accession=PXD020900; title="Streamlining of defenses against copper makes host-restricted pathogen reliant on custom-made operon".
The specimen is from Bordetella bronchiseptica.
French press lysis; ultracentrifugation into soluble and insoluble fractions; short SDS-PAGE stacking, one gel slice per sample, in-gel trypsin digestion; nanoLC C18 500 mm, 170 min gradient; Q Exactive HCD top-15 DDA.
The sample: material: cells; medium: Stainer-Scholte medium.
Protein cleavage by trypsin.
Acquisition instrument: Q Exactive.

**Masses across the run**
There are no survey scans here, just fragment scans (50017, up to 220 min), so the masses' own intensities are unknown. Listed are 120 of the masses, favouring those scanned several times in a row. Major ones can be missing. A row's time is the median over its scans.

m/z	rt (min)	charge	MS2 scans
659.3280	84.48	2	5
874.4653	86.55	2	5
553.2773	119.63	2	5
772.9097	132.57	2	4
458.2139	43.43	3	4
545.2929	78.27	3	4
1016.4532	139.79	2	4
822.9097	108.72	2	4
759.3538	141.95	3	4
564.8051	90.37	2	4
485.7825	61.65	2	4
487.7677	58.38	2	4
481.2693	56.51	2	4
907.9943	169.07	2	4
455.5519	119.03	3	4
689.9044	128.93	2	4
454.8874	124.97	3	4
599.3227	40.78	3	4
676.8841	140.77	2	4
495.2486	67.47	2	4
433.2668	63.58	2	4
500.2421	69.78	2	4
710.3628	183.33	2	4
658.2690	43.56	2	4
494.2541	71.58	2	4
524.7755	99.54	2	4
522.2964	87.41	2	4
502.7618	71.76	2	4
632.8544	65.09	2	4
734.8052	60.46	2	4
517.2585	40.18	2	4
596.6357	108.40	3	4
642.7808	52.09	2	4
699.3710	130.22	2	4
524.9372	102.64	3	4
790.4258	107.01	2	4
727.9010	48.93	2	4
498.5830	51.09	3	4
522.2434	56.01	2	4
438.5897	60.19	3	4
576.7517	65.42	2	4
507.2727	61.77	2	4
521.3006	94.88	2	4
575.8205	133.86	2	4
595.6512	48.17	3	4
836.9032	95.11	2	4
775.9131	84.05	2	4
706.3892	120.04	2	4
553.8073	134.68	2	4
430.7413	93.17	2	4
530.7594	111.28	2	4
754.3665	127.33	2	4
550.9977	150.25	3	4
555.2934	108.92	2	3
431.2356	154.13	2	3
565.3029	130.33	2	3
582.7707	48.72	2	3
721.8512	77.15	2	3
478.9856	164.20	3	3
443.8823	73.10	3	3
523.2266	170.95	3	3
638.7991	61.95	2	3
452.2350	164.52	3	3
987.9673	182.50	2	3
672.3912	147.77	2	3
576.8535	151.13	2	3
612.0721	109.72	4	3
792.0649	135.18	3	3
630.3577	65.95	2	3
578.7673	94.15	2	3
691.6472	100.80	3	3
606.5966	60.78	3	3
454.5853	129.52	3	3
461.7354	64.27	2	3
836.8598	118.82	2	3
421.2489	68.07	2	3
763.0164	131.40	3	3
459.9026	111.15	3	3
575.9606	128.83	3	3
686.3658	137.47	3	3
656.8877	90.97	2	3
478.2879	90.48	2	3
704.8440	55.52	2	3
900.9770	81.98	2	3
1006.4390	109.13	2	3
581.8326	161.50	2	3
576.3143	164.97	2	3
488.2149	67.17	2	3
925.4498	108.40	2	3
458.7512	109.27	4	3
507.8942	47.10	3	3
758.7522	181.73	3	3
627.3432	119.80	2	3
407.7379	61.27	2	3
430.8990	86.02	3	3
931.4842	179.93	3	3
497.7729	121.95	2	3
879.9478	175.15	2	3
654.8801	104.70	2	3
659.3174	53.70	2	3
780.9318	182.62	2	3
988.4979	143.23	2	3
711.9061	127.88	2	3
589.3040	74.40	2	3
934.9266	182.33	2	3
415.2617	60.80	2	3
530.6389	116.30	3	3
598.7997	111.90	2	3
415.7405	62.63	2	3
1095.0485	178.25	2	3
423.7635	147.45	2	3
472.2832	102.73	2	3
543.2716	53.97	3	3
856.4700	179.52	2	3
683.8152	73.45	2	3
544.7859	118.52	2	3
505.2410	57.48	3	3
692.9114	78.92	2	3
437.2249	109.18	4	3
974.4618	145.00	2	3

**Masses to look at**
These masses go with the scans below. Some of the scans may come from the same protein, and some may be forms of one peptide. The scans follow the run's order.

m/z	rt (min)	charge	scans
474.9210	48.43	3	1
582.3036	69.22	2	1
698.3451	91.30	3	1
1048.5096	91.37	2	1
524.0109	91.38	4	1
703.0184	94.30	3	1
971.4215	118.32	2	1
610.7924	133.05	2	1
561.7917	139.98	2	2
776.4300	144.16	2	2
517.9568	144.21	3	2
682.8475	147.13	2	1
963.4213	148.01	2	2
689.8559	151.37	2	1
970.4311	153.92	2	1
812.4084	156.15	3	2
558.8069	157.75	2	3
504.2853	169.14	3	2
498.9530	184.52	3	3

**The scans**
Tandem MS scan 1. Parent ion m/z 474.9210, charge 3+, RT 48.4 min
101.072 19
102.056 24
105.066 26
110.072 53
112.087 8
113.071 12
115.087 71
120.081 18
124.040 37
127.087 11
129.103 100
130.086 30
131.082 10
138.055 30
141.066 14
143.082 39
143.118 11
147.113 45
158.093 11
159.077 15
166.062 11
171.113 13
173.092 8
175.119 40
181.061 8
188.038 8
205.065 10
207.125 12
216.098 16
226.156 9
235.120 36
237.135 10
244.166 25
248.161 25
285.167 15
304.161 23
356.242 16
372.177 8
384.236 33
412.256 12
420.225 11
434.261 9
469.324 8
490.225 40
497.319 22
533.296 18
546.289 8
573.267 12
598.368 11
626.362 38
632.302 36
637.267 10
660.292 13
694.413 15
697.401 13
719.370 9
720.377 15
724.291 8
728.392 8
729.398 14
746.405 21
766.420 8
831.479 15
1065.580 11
Annotated peaks:
147.113 y1
248.161 y2
434.261 y4
694.413 y6
831.479 y7
1065.580 y9
533.296 y9²⁺
143.082 b2
129.103 y1-H2O
130.086 y1-NH3
115.087 a2
372.177 int. PHH
101.072 immonium Q
110.072 immonium H
120.081 immonium F
Shortlist:
1. AASQPHHFLSVTK 99%
Source protein: Phospho-2-dehydro-3-deoxyheptonate aldolase (L490_1727, A0ABR4RCA8)
Probably co-isolated: RQVLEASM(ox)GEER (3+, m/z 474.23): y1 175.119, b2 285.167, y2 304.161, b3 384.236, y4 490.225, b4 497.319, b5 626.362, b6 697.401, y6 724.291

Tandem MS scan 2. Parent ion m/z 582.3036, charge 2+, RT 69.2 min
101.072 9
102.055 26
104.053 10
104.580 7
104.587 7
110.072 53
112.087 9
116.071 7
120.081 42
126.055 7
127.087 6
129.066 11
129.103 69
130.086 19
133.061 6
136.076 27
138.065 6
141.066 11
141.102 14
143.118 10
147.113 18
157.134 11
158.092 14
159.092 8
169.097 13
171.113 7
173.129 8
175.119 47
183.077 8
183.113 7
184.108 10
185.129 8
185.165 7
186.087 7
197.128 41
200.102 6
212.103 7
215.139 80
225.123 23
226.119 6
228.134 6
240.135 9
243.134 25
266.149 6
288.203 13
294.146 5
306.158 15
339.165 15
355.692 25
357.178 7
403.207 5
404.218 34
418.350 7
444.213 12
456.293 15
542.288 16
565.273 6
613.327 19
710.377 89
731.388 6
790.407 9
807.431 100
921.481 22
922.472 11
Annotated peaks:
175.119 y1
306.158 y2
542.288 y4
613.327 y5
710.377 y6
355.692 y6²⁺
807.431 y7
404.218 y7²⁺
921.481 y8
243.134 b2
357.178 b3
158.092 y1-NH3
790.407 y7-NH3
225.123 b2-H2O
339.165 b3-H2O
102.055 a1
215.139 a2
141.102 int. PA-CO
169.097 int. PA
184.108 int. NP-CO
212.103 int. NP
228.134 int. LN
266.149 int. PPA
403.207 int. PPAH
104.053 immonium M
110.072 immonium H
112.087 immonium R-NH3
Shortlist:
1. ELNPPAHVMR 99%
Source protein: Phospho-2-dehydro-3-deoxyheptonate aldolase (L490_1727, A0ABR4RCA8)

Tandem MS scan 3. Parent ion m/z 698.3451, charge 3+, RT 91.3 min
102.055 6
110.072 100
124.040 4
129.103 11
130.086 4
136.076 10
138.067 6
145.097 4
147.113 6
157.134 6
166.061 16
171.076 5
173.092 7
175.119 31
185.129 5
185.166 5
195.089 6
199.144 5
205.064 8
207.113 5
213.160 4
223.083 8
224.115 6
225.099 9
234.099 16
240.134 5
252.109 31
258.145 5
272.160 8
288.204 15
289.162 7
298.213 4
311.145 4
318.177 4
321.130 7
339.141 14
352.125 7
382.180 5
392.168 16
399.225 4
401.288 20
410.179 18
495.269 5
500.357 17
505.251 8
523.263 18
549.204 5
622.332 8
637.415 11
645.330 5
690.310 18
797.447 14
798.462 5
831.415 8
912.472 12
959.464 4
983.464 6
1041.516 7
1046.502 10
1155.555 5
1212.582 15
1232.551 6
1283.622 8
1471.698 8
Annotated peaks:
175.119 y1
288.204 y2
401.288 y3
500.357 y4
637.415 y5
797.447 y6
399.225 y6²⁺
912.472 y7
1041.516 y8
1155.555 y9
1212.582 y10
1283.622 y11
1471.698 y13
252.109 b3
339.141 b4
410.179 b5
523.263 b6
622.332 b7
234.099 b3-H2O
321.130 b4-H2O
392.168 b5-H2O
505.251 b6-H2O
224.115 a3
311.145 a4
495.269 a6
145.097 int. TA-CO
157.134 int. AI-CO
173.092 int. TA
185.129 int. AI
185.166 int. IV-CO
195.089 int. GH
213.160 int. IV
225.099 int. HS
272.160 int. SAI
102.055 immonium E
110.072 immonium H
Shortlist:
1. GGHSAIVSTAGNEDC(cam)HVILR 99%
Source protein: Phospho-2-dehydro-3-deoxyheptonate aldolase (L490_1727, A0ABR4RCA8)

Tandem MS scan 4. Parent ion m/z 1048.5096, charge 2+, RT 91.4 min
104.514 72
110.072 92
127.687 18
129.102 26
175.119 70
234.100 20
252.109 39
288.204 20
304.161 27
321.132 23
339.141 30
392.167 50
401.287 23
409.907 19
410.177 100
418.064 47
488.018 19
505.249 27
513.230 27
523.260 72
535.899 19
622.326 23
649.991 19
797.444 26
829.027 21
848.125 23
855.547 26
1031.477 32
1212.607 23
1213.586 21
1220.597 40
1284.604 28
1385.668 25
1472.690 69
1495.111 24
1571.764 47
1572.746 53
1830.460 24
Annotated peaks:
175.119 y1
288.204 y2
401.287 y3
797.444 y6
1213.586 y10
1284.604 y11
1385.668 y12
1472.690 y13
1571.764 y14
252.109 b3
339.141 b4
410.177 b5
523.260 b6
622.326 b7
234.100 b3-H2O
321.132 b4-H2O
392.167 b5-H2O
505.249 b6-H2O
110.072 immonium H
Shortlist:
1. GGHSAIVSTAGN(deam)EDC(cam)HVILR via the M+2 peak 90%
Source protein: Phospho-2-dehydro-3-deoxyheptonate aldolase (L490_1727, A0ABR4RCA8)

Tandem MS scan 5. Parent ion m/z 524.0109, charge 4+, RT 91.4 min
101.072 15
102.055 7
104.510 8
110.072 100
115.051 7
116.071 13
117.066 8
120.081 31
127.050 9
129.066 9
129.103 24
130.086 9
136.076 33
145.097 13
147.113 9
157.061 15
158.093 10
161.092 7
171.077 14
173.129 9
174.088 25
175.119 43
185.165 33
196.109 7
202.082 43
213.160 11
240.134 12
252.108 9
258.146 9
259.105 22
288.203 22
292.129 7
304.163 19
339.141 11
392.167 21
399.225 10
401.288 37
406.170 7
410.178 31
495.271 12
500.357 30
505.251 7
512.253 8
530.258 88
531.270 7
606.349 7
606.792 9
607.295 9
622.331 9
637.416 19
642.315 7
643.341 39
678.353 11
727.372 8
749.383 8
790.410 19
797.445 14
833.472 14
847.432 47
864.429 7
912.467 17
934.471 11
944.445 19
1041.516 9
Same neutral mass as scan 3, at another charge and at about the same time. The peaks in common include that scan's y2, y3, y4, y5, y6, y6²⁺, y7 and y8.
Annotated peaks:
175.119 y1
288.203 y2
401.288 y3
500.357 y4
637.416 y5
797.445 y6
399.225 y6²⁺
912.467 y7
1041.516 y8
606.792 y10²⁺
642.315 y11²⁺
115.051 b2
252.108 b3
339.141 b4
410.178 b5
622.331 b7
158.093 y1-NH3
512.253 y8-H2O²⁺
392.167 b5-H2O
505.251 b6-H2O
102.055 immonium E
110.072 immonium H
607.295 y10²⁺ iso1
Shortlist:
1. GGHSAIVSTAGNEDC(cam)HVILR 99%
Source protein: Phospho-2-dehydro-3-deoxyheptonate aldolase (L490_1727, A0ABR4RCA8)
Probably co-isolated: NSGFLPEER (2+, m/z 524.76): b2 202.082, b3 259.105, y2 304.163, b4 406.170, y4 530.258, y5 643.341, y6 790.410, y7 847.432

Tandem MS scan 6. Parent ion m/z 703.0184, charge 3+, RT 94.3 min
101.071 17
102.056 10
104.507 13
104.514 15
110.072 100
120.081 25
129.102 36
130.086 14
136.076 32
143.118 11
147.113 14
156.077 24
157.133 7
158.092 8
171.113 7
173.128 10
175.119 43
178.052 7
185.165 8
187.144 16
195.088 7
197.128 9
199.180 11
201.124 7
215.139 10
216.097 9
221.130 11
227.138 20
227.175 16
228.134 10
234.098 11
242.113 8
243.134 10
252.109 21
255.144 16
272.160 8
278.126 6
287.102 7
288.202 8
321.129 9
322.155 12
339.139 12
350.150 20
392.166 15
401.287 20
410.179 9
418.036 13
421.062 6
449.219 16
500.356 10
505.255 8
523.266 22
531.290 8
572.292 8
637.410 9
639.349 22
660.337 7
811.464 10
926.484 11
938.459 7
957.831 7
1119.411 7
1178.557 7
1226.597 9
Against scan 5, the neutral mass is about 14.02 Da heavier. Shared peaks include that scan's b3, b4, b5, y1, y2, y3, y4 and y5. Shifted by that mass: scan 5's y6 to 811.464, y7 to 926.484.
Annotated peaks:
175.119 y1
288.202 y2
401.287 y3
500.356 y4
637.410 y5
811.464 y6
926.484 y7
1226.597 y10
252.109 b3
339.139 b4
410.179 b5
523.266 b6
938.459 b11
158.092 y1-NH3
234.098 b3-H2O
321.129 b4-H2O
392.166 b5-H2O
505.255 b6-H2O
272.160 int. SAI
102.056 immonium E
110.072 immonium H
Shortlist:
1. GGHSAIVSTAGNEDC(pam)HVILR 90%
Source protein: Phospho-2-dehydro-3-deoxyheptonate aldolase (L490_1727, A0ABR4RCA8)

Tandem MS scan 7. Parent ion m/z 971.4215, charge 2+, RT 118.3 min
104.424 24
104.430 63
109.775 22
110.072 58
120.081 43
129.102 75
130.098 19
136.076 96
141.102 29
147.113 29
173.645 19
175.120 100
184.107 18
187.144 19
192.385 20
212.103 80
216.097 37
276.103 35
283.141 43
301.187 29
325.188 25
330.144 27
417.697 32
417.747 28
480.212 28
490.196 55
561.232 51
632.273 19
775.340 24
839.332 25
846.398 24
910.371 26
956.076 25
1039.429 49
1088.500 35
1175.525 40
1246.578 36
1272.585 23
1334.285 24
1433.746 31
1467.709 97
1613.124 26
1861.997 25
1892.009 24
Annotated peaks:
147.113 y1
480.212 y4
839.332 y7
910.371 y8
1039.429 y9
283.141 b3
561.232 b5
632.273 b6
129.102 y1-H2O
301.187 y3-CH4SO
775.340 y7-CH4SO
1088.500 y10-CH4SO
1246.578 y12-CH4SO
141.102 a2
490.196 int. PNYD
136.076 immonium Y
Shortlist:
1. APNYDAASIEAAC(cam)QDM(ox)AK 90%
Source protein: Phospho-2-dehydro-3-deoxyheptonate aldolase (L490_1727, A0ABR4RCA8)

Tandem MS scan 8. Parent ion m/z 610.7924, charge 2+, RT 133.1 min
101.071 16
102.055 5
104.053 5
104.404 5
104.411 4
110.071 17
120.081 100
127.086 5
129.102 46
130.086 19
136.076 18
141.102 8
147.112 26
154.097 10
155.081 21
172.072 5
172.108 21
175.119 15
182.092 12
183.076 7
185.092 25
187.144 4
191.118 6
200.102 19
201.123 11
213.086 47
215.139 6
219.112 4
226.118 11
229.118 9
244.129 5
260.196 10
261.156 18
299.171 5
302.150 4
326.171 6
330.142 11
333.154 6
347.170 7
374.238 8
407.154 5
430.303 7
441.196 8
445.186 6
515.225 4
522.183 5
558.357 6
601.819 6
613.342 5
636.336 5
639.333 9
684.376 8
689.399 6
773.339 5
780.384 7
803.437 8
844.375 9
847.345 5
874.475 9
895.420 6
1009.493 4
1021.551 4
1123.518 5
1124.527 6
Annotated peaks:
147.112 y1
261.156 y2
374.238 y3
636.336 y5
780.384 y7
895.420 y8
1123.518 y10
213.086 b2
326.171 b3
441.196 b4
847.345 b8
129.102 y1-H2O
130.086 y1-NH3
244.129 y2-NH3
185.092 a2
407.154 int. DGSF
120.081 immonium F
1124.527 y10 iso1
Shortlist:
1. PDLDGSFDINK 99%
Source protein: Phospho-2-dehydro-3-deoxyheptonate aldolase (L490_1727, A0ABR4RCA8)

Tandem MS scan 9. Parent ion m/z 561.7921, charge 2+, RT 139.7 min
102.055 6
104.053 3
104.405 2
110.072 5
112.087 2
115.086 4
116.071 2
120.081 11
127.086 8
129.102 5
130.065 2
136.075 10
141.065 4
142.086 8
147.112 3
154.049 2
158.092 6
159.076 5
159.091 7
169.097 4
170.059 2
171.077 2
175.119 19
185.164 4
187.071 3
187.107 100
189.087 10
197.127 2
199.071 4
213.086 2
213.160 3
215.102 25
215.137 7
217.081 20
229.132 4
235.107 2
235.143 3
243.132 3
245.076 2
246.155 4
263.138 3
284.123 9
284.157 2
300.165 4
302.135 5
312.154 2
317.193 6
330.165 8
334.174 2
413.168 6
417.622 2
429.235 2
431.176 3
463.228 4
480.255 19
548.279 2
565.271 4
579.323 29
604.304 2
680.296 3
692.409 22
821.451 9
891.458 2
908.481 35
Annotated peaks:
175.119 y1
246.155 y2
317.193 y3
480.255 y4
579.323 y5
692.409 y6
821.451 y7
908.481 y8
215.102 b2
302.135 b3
431.176 b4
158.092 y1-NH3
229.132 y2-NH3
300.165 y3-NH3
463.228 y4-NH3
891.458 y8-NH3
284.123 b3-H2O
413.168 b4-H2O
187.107 a2
185.164 int. IV-CO
189.087 int. SE-CO
199.071 int. SE-H2O
213.160 int. IV
215.137 int. EI-CO
217.081 int. SE
235.107 int. YA
235.143 int. VY-CO
243.132 int. EI
263.138 int. VY
312.154 int. SEI-H2O
330.165 int. SEI
334.174 int. VYA
429.235 int. VSEI
102.055 immonium E
112.087 immonium R-NH3
136.075 immonium Y
Shortlist:
1. DVSEIVYAAR 99%
Source protein: Phospho-2-dehydro-3-deoxyheptonate aldolase (L490_1727, A0ABR4RCA8)

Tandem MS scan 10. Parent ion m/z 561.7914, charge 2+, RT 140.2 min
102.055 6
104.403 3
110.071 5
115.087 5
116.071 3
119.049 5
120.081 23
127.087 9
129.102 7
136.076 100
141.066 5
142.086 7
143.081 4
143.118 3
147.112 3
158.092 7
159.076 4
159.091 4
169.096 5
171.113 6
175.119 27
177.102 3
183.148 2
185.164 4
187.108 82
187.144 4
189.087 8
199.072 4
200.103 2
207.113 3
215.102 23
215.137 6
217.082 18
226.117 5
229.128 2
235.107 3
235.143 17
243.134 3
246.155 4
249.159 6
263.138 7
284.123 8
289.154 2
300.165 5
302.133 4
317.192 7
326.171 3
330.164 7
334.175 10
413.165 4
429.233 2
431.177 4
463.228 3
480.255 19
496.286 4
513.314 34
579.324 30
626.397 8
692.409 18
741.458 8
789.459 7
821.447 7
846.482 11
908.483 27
The same precursor as scan 9. Shared peaks include scan 9's y1, y2, y3, y4, y5, y6, y7 and y8.
Annotated peaks:
175.119 y1
246.155 y2
317.192 y3
480.255 y4
579.324 y5
692.409 y6
821.447 y7
908.483 y8
215.102 b2
302.133 b3
431.177 b4
158.092 y1-NH3
229.128 y2-NH3
300.165 y3-NH3
463.228 y4-NH3
284.123 b3-H2O
413.165 b4-H2O
187.108 a2
115.087 int. AA-CO
143.081 int. AA
189.087 int. SE-CO
199.072 int. SE-H2O
207.113 int. YA-CO
215.137 int. EI-CO
217.082 int. SE
235.107 int. YA
235.143 int. VY-CO
243.134 int. EI
263.138 int. VY
330.164 int. SEI
334.175 int. VYA
429.233 int. VSEI
102.055 immonium E
136.076 immonium Y
Shortlist:
1. DVSEIVYAAR 99%
Source protein: Phospho-2-dehydro-3-deoxyheptonate aldolase (L490_1727, A0ABR4RCA8)

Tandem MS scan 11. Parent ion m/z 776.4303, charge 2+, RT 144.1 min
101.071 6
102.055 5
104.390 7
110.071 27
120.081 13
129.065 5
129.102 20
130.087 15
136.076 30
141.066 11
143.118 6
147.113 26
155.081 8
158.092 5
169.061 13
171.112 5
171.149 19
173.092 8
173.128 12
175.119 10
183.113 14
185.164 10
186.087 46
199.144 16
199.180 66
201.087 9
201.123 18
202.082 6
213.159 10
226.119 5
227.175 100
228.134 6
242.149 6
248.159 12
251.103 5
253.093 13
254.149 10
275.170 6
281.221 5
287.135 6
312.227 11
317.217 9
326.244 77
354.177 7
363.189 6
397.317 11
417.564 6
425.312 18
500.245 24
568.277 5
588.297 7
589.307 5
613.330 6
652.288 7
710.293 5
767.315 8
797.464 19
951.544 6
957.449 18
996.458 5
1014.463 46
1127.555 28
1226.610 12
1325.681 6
Annotated peaks:
147.113 y1
248.159 y2
363.189 y3
500.245 y4
613.330 y5
957.449 y8
1014.463 y9
1127.555 y10
1226.610 y11
1325.681 y12
227.175 b2
326.244 b3
425.312 b4
129.102 y1-H2O
130.087 y1-NH3
996.458 y9-H2O
199.180 a2
397.317 a4
143.118 int. IG-CO
155.081 int. GP
171.112 int. IG
171.149 int. VV-CO
173.128 int. SI-CO
183.113 int. SI-H2O
185.164 int. IV-CO
199.144 int. VV
201.123 int. SI
213.159 int. IV
253.093 int. HD
312.227 int. IVV
710.293 int. PC(cam)SIHD
110.071 immonium H
Shortlist:
1. LIVVIGPC(cam)SIHDTK 99%
Source protein: Phospho-2-dehydro-3-deoxyheptonate aldolase (L490_1727, A0ABR4RCA8)

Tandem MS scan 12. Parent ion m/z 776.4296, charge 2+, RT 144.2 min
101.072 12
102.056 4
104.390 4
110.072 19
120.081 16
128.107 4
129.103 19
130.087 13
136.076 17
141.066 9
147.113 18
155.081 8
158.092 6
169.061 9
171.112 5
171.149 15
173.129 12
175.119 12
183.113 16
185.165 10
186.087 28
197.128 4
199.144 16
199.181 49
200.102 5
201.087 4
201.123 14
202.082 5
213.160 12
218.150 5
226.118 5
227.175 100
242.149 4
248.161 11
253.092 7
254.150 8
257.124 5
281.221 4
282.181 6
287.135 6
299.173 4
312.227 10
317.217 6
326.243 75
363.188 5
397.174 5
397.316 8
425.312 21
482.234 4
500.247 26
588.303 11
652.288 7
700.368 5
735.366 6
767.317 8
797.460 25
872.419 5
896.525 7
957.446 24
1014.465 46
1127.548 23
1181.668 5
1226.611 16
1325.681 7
Same precursor as scan 11 and at about the same time. Shared peaks include scan 11's y2, y3, y4, y8, y9, y10, y11 and y12.
Annotated peaks:
147.113 y1
248.161 y2
363.188 y3
500.247 y4
700.368 y6
957.446 y8
1014.465 y9
1127.548 y10
1226.611 y11
1325.681 y12
227.175 b2
326.243 b3
425.312 b4
129.103 y1-H2O
130.087 y1-NH3
482.234 y4-H2O
199.181 a2
397.316 a4
155.081 int. GP
171.112 int. IG
171.149 int. VV-CO
173.129 int. SI-CO
183.113 int. SI-H2O
185.165 int. IV-CO
199.144 int. VV
201.123 int. SI
213.160 int. IV
253.092 int. HD
312.227 int. IVV
110.072 immonium H
Shortlist:
1. LIVVIGPC(cam)SIHDTK 99%
Source protein: Phospho-2-dehydro-3-deoxyheptonate aldolase (L490_1727, A0ABR4RCA8)

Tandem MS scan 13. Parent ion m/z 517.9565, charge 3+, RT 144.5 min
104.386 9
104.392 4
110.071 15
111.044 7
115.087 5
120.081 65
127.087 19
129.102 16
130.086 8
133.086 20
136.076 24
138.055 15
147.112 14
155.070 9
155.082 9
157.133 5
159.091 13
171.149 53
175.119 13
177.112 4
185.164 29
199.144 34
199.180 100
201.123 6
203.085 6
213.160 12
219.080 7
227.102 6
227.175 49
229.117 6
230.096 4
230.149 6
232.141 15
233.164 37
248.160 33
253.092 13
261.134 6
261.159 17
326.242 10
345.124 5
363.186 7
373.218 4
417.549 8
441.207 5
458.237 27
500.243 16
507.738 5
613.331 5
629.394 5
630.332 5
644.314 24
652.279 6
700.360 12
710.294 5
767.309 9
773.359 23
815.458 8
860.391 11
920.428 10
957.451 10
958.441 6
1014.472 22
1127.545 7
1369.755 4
The same neutral mass as scan 11, in a different charge state and at about the same time. Recurring here: scan 11's y1, y2, y3, y4, y5, y8, y9 and y10.
Annotated peaks:
147.112 y1
248.160 y2
363.186 y3
500.243 y4
613.331 y5
700.360 y6
860.391 y7
957.451 y8
1014.472 y9
507.738 y9²⁺
1127.545 y10
227.175 b2
326.242 b3
129.102 y1-H2O
130.086 y1-NH3
230.149 y2-H2O
199.180 a2
345.124 int. PC(cam)S
710.294 int. PC(cam)SIHD
110.071 immonium H
Shortlist:
1. LIVVIGPC(cam)SIHDTK 99%
Source protein: Phospho-2-dehydro-3-deoxyheptonate aldolase (L490_1727, A0ABR4RCA8)
Probably co-isolated: IFEWPEGR (2+, m/z 517.26): y1 175.119, y2 232.141, b2 261.159, y4 458.237, y5 644.314, y6 773.359, y7 920.428

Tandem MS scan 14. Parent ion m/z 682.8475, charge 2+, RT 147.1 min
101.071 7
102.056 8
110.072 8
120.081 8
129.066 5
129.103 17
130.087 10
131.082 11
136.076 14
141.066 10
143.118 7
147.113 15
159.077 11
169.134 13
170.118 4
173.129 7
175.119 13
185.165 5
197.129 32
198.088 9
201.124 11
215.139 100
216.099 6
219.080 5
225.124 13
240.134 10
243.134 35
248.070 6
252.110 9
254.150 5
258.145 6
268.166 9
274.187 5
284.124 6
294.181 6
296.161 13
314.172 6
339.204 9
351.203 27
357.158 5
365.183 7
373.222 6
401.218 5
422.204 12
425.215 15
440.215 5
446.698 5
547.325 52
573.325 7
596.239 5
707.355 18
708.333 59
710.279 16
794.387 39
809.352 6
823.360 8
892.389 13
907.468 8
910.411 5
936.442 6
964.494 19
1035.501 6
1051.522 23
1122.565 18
Annotated peaks:
147.113 y1
294.181 y2
351.203 y3
547.325 y5
707.355 y6
794.387 y7
907.468 y8
964.494 y9
1051.522 y10
1122.565 y11
243.134 b2
314.172 b3
129.103 y1-H2O
130.087 y1-NH3
225.124 b2-H2O
296.161 b3-H2O
440.215 b5-H2O
102.056 a1
215.139 a2
131.082 int. AS-CO
141.066 int. AS-H2O
159.077 int. AS
169.134 int. PV-CO
173.129 int. LS-CO
197.129 int. PV
198.088 int. ASG-H2O
201.124 int. LS
216.099 int. ASG
240.134 int. SGL-H2O
248.070 int. SC(cam)
254.150 int. PVG
258.145 int. SGL
357.158 int. C(cam)PV
401.218 int. PVGF
120.081 immonium F
Shortlist:
1. ELASGLSC(cam)PVGFK 99%
Source protein: Phospho-2-dehydro-3-deoxyheptonate aldolase (L490_1727, A0ABR4RCA8)
Probably co-isolated: NHGTDAGGVTVVIDPADYSR (3+, m/z 682.00): y1 175.119, b2 252.110, y3 425.215, b6 596.239, y6 708.333, b9 809.352, y7 823.360, y8 936.442

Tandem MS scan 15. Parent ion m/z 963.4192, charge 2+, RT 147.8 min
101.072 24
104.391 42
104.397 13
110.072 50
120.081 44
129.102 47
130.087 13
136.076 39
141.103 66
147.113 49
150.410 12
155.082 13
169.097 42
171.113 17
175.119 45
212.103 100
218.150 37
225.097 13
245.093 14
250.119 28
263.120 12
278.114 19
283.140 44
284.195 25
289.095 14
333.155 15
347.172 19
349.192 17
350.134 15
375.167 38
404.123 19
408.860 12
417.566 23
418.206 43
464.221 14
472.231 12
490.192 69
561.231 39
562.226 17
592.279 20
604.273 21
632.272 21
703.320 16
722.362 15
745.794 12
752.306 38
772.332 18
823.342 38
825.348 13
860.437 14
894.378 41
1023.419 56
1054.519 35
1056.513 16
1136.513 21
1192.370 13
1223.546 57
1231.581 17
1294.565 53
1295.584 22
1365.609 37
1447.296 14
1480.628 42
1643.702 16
Compared with scan 7, this peptide measures about 16.00 Da lighter. The peaks in common include that scan's b3, b5, b6 and y1. Moved by the same mass: that scan's y7 to 823.342, y8 to 894.378, y9 to 1023.419.
Annotated peaks:
147.113 y1
218.150 y2
349.192 y3
464.221 y4
592.279 y5
752.306 y6
823.342 y7
894.378 y8
1023.419 y9
1136.513 y10
1223.546 y11
1294.565 y12
1365.609 y13
1480.628 y14
1643.702 y15
169.097 b2
283.140 b3
561.231 b5
632.272 b6
129.102 y1-H2O
130.087 y1-NH3
772.332 b8-H2O
141.103 a2
604.273 a6
212.103 int. PN
250.119 int. NY-CO
278.114 int. NY
289.095 int. C(cam)Q
350.134 int. YDA
375.167 int. PNY
404.123 int. C(cam)QD
490.192 int. PNYD
101.072 immonium Q
136.076 immonium Y
Shortlist:
1. APNYDAASIEAAC(cam)QDMAK 99%
Source protein: Phospho-2-dehydro-3-deoxyheptonate aldolase (L490_1727, A0ABR4RCA8)

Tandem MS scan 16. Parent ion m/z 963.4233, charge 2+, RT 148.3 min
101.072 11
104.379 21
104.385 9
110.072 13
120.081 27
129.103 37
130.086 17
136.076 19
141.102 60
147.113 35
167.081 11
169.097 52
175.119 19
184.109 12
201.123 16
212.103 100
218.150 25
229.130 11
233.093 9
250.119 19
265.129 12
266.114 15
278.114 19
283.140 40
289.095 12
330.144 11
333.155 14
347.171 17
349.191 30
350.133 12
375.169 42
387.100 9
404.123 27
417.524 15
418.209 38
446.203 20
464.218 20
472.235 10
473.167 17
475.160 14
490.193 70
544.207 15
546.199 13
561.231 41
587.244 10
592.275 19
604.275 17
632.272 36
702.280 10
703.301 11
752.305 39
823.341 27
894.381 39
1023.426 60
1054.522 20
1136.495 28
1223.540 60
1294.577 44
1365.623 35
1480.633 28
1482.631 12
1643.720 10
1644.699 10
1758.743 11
Same precursor as scan 15. Shared peaks include that scan's y6, y7, y8, y9, y11, y12, y13 and y14.
Annotated peaks:
147.113 y1
218.150 y2
349.191 y3
464.218 y4
592.275 y5
752.305 y6
823.341 y7
894.381 y8
1023.426 y9
1223.540 y11
1294.577 y12
1365.623 y13
1480.633 y14
169.097 b2
283.140 b3
446.203 b4
561.231 b5
632.272 b6
703.301 b7
129.103 y1-H2O
130.086 y1-NH3
201.123 y2-NH3
265.129 b3-H2O
266.114 b3-NH3
544.207 b5-NH3
141.102 a2
418.209 a4
604.275 a6
184.109 int. PN-CO
212.103 int. PN
250.119 int. NY-CO
278.114 int. NY
289.095 int. C(cam)Q
350.133 int. YDA
375.169 int. PNY
404.123 int. C(cam)QD
475.160 int. AC(cam)QD
490.193 int. PNYD
101.072 immonium Q
136.076 immonium Y
Shortlist:
1. APNYDAASIEAAC(cam)QDMAK 99%
Source protein: Phospho-2-dehydro-3-deoxyheptonate aldolase (L490_1727, A0ABR4RCA8)

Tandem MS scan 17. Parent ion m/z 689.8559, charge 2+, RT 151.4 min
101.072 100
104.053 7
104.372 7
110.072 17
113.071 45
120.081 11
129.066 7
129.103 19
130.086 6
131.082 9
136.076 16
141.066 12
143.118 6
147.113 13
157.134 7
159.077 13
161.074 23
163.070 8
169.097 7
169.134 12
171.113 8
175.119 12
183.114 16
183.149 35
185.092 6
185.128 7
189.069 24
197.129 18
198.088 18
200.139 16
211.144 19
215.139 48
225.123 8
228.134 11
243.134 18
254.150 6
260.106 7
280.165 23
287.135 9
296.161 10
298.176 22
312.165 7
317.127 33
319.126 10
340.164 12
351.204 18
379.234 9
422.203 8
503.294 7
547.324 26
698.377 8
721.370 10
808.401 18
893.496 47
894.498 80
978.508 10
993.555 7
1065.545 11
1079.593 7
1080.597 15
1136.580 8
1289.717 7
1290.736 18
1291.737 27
Relative to scan 14, the neutral mass is about 14.02 Da heavier. Shared peaks include that scan's b2, y1, y3 and y5. Moved by the same mass: that scan's y6 to 721.370, y7 to 808.401, y9 to 978.508, y10 to 1065.545, y11 to 1136.580.
Annotated peaks:
147.113 y1
351.204 y3
547.324 y5
721.370 y6
808.401 y7
978.508 y9
1065.545 y10
1136.580 y11
243.134 b2
129.103 y1-H2O
130.086 y1-NH3
225.123 b2-H2O
296.161 b3-H2O
215.139 a2
120.081 immonium F
Shortlist:
1. ELASGLSC(pam)PVGFK 90%
Source protein: Phospho-2-dehydro-3-deoxyheptonate aldolase (L490_1727, A0ABR4RCA8)

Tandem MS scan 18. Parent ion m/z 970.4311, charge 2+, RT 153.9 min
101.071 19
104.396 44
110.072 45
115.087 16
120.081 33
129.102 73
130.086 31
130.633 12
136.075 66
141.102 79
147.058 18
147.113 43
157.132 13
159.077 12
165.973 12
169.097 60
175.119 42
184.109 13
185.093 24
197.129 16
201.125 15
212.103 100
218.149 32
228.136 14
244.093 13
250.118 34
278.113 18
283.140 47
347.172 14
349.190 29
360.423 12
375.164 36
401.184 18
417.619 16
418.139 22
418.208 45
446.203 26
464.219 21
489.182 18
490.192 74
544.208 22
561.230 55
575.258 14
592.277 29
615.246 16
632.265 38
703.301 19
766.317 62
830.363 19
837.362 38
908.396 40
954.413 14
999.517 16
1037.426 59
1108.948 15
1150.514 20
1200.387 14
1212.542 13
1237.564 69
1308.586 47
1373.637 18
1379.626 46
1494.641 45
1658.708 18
Compared with scan 16, this peptide measures about 14.02 Da heavier. Shared peaks include that scan's b5, b6, b7, y1, y2, y3, y4 and y5. Shifted by that mass: scan 16's y6 to 766.317, y7 to 837.362, y8 to 908.396, y9 to 1037.426, y11 to 1237.564.
Annotated peaks:
147.113 y1
218.149 y2
349.190 y3
464.219 y4
592.277 y5
766.317 y6
837.362 y7
908.396 y8
1037.426 y9
1150.514 y10
1237.564 y11
1308.586 y12
1379.626 y13
1494.641 y14
169.097 b2
283.140 b3
446.203 b4
561.230 b5
632.265 b6
703.301 b7
129.102 y1-H2O
130.086 y1-NH3
201.125 y2-NH3
575.258 y5-NH3
544.208 b5-NH3
615.246 b6-NH3
141.102 a2
418.208 a4
159.077 int. AS
184.109 int. PN-CO
212.103 int. PN
244.093 int. QD
250.118 int. NY-CO
278.113 int. NY
375.164 int. PNY
418.139 int. C(pam)QD
490.192 int. PNYD
101.071 immonium Q
136.075 immonium Y
Shortlist:
1. APNYDAASIEAAC(pam)QDMAK 90%
Source protein: Phospho-2-dehydro-3-deoxyheptonate aldolase (L490_1727, A0ABR4RCA8)

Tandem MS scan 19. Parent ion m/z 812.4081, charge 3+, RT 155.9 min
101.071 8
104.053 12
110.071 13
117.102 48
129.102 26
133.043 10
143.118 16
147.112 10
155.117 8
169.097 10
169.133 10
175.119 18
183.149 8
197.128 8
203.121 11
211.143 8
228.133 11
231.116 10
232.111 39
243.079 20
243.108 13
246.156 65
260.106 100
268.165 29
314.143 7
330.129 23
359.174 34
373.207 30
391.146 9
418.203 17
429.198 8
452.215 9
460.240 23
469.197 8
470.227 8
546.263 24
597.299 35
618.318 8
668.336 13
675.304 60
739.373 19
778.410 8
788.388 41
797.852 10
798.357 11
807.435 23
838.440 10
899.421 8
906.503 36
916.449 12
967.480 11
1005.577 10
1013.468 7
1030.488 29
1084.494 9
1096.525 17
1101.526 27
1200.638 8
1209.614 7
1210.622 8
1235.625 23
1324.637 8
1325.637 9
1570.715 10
Annotated peaks:
175.119 y1
246.156 y2
418.203 y4
546.263 y5
675.304 y6
788.388 y7
916.449 y8
1030.488 y9
1101.526 y10
597.299 b5
807.435 b7
906.503 b8
1005.577 b9
1235.625 b11
618.318 b11²⁺
899.421 y8-NH3
1013.468 y9-NH3
1084.494 y10-NH3
1096.525 y20-H2O²⁺
169.097 b3-H2O²⁺
452.215 b4-NH3
183.149 int. PL-CO
211.143 int. PL
243.108 int. NQ
314.143 int. ANQ
330.129 int. VDD
429.198 int. VVDD
101.071 immonium Q
Shortlist:
1. KPENQPLVVDDVANQIEQGDAR 99%
Source protein: Phospho-2-dehydro-3-deoxyheptonate aldolase (L490_1727, A0ABR4RCA8)
Probably co-isolated: VC(cam)VMASSEGGMDIEEVAAHSPEK (3+, m/z 811.70): y1 147.112, b2 260.106, b3 359.174, y3 373.207, y4 460.240, y6 668.336, y7 739.373, y8 838.440, y9 967.480, y11 1209.614, y12 1324.637

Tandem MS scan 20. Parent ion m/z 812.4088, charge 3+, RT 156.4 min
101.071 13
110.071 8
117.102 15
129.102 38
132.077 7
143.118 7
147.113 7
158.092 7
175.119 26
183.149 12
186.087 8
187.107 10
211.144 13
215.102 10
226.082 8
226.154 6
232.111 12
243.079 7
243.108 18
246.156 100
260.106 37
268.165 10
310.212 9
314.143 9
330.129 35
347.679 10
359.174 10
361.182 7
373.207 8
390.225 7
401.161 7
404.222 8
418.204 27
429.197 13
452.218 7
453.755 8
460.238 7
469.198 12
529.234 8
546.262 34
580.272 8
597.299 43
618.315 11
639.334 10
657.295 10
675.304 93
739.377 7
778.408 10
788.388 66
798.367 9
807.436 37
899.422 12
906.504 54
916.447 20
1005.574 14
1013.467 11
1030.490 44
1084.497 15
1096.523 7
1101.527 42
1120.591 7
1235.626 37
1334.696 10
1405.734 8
The same precursor as scan 19. Recurring here: scan 19's y2, y4, y5, y6, y7, y8, y9 and y10.
Annotated peaks:
175.119 y1
246.156 y2
361.182 y3
418.204 y4
546.262 y5
675.304 y6
788.388 y7
916.447 y8
1030.490 y9
1101.527 y10
226.154 b2
597.299 b5
347.679 b6²⁺
807.436 b7
404.222 b7²⁺
906.504 b8
453.755 b8²⁺
1005.574 b9
1120.591 b10
1235.626 b11
618.315 b11²⁺
1334.696 b12
1405.734 b13
158.092 y1-NH3
529.234 y5-NH3
657.295 y6-H2O
899.422 y8-NH3
1013.467 y9-NH3
1084.497 y10-NH3
1096.523 y20-H2O²⁺
452.218 b4-NH3
580.272 b5-NH3
183.149 int. PL-CO
186.087 int. AN
187.107 int. VD-CO
211.144 int. PL
215.102 int. VD
243.108 int. NQ
310.212 int. PLV
314.143 int. ANQ
330.129 int. VDD
429.197 int. VVDD
639.334 int. PLVVDD
101.071 immonium Q
Shortlist:
1. KPENQPLVVDDVANQIEQGDAR 99%
Source protein: Phospho-2-dehydro-3-deoxyheptonate aldolase (L490_1727, A0ABR4RCA8)
Probably co-isolated: VC(cam)VMASSEGGMDIEEVAAHSPEK (3+, m/z 811.69): y1 147.113, b2 260.106, b3 359.174, y3 373.207, y4 460.238, y7 739.377

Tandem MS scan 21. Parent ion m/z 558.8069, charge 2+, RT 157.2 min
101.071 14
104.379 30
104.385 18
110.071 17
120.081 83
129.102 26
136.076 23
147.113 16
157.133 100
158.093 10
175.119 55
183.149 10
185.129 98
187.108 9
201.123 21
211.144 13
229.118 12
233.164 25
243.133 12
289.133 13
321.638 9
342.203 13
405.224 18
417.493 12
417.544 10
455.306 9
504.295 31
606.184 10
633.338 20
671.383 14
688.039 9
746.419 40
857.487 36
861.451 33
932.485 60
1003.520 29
Annotated peaks:
175.119 y1
405.224 y3
504.295 y4
633.338 y5
746.419 y6
861.451 y7
932.485 y8
1003.520 y9
185.129 b2
158.093 y1-NH3
289.133 y2-NH3
157.133 a2
201.123 int. DL-CO
229.118 int. DL
243.133 int. LE
342.203 int. LEV
Shortlist:
1. LAADLEVVMR 99%
Source protein: Phospho-2-dehydro-3-deoxyheptonate aldolase (L490_1727, A0ABR4RCA8)

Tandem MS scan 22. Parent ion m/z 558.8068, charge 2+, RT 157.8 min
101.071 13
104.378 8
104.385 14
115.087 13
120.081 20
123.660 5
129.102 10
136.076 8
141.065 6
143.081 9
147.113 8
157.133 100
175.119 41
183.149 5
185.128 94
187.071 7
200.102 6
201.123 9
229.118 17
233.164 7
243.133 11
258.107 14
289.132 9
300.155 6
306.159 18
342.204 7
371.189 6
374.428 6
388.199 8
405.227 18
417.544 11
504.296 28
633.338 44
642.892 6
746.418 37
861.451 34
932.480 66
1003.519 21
The same precursor as scan 21. Shared peaks include that scan's y1, y3, y4, y5, y6, y7, y8 and y9.
Annotated peaks:
175.119 y1
306.159 y2
405.227 y3
504.296 y4
633.338 y5
746.418 y6
861.451 y7
932.480 y8
1003.519 y9
185.128 b2
371.189 b4
289.132 y2-NH3
388.199 y3-NH3
157.133 a2
115.087 int. AA-CO
143.081 int. AA
187.071 int. AD
201.123 int. DL-CO
229.118 int. DL
243.133 int. LE
258.107 int. AAD
300.155 int. ADL
342.204 int. LEV
Shortlist:
1. LAADLEVVMR 99%
Source protein: Phospho-2-dehydro-3-deoxyheptonate aldolase (L490_1727, A0ABR4RCA8)

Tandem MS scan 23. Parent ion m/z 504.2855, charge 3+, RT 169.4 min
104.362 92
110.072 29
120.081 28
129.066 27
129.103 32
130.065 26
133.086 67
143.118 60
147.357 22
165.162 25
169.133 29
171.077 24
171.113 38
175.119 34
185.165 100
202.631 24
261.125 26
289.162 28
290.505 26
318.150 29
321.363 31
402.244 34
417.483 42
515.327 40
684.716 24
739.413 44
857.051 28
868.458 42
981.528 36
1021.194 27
Annotated peaks:
175.119 y1
289.162 y3
402.244 y4
515.327 y5
739.413 y7
868.458 y8
981.528 y9
185.165 a2
110.072 immonium H
Shortlist:
1. IVGLM(ox)IESHLLGGR 99%
Source protein: Phospho-2-dehydro-3-deoxyheptonate aldolase (L490_1727, A0ABR4RCA8)

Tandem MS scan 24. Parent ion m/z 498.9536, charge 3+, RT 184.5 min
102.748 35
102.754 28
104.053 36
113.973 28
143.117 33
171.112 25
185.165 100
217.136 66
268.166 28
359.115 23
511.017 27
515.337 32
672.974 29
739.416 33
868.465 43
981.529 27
Against scan 23, this peptide measures about 16.00 Da lighter. The peaks in common include scan 23's y5, y7, y8 and y9.
Annotated peaks:
515.337 y5
739.416 y7
868.465 y8
981.529 y9
185.165 a2
143.117 int. GL-CO
171.112 int. GL
104.053 immonium M
Shortlist:
1. IVGLMIESHLLGGR 90%
Source protein: Phospho-2-dehydro-3-deoxyheptonate aldolase (L490_1727, A0ABR4RCA8)

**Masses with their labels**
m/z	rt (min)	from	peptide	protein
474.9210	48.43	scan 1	AASQPHHFLSVTK	Phospho-2-dehydro-3-deoxyheptonate aldolase (A0ABR4RCA8)
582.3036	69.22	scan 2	ELNPPAHVMR	Phospho-2-dehydro-3-deoxyheptonate aldolase (A0ABR4RCA8)
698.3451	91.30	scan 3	GGHSAIVSTAGNEDC(cam)HVILR	Phospho-2-dehydro-3-deoxyheptonate aldolase (A0ABR4RCA8)
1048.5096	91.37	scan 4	GGHSAIVSTAGN(deam)EDC(cam)HVILR via the M+2 peak	Phospho-2-dehydro-3-deoxyheptonate aldolase (A0ABR4RCA8)
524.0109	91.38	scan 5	GGHSAIVSTAGNEDC(cam)HVILR	Phospho-2-dehydro-3-deoxyheptonate aldolase (A0ABR4RCA8)
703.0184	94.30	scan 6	GGHSAIVSTAGNEDC(pam)HVILR	Phospho-2-dehydro-3-deoxyheptonate aldolase (A0ABR4RCA8)
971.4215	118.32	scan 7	APNYDAASIEAAC(cam)QDM(ox)AK	Phospho-2-dehydro-3-deoxyheptonate aldolase (A0ABR4RCA8)
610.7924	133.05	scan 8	PDLDGSFDINK	Phospho-2-dehydro-3-deoxyheptonate aldolase (A0ABR4RCA8)
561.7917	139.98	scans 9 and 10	DVSEIVYAAR	Phospho-2-dehydro-3-deoxyheptonate aldolase (A0ABR4RCA8)
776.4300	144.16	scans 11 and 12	LIVVIGPC(cam)SIHDTK	Phospho-2-dehydro-3-deoxyheptonate aldolase (A0ABR4RCA8)
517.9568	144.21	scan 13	LIVVIGPC(cam)SIHDTK	Phospho-2-dehydro-3-deoxyheptonate aldolase (A0ABR4RCA8)
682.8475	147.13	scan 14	ELASGLSC(cam)PVGFK	Phospho-2-dehydro-3-deoxyheptonate aldolase (A0ABR4RCA8)
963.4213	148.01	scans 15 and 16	APNYDAASIEAAC(cam)QDMAK	Phospho-2-dehydro-3-deoxyheptonate aldolase (A0ABR4RCA8)
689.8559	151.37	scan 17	ELASGLSC(pam)PVGFK	Phospho-2-dehydro-3-deoxyheptonate aldolase (A0ABR4RCA8)
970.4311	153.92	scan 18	APNYDAASIEAAC(pam)QDMAK	Phospho-2-dehydro-3-deoxyheptonate aldolase (A0ABR4RCA8)
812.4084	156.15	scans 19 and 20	KPENQPLVVDDVANQIEQGDAR	Phospho-2-dehydro-3-deoxyheptonate aldolase (A0ABR4RCA8)
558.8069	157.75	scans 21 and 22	LAADLEVVMR	Phospho-2-dehydro-3-deoxyheptonate aldolase (A0ABR4RCA8)
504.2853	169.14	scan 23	IVGLM(ox)IESHLLGGR	Phospho-2-dehydro-3-deoxyheptonate aldolase (A0ABR4RCA8)
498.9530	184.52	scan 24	IVGLMIESHLLGGR	Phospho-2-dehydro-3-deoxyheptonate aldolase (A0ABR4RCA8)

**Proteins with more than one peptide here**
- Scans 1, 2, 3, 4, 5, 6, 7, 8, 9, 10, 11, 12, 13, 14, 15, 16, 17, 18, 19, 20, 21, 22, 23 and 24: 11 peptides of Phospho-2-dehydro-3-deoxyheptonate aldolase (L490_1727, A0ABR4RCA8). These scans cover residues 15-24, 31-40, 54-67, 83-92, 111-121, 174-186, 202-234, 238-255 and 274-309 of its 357 residues.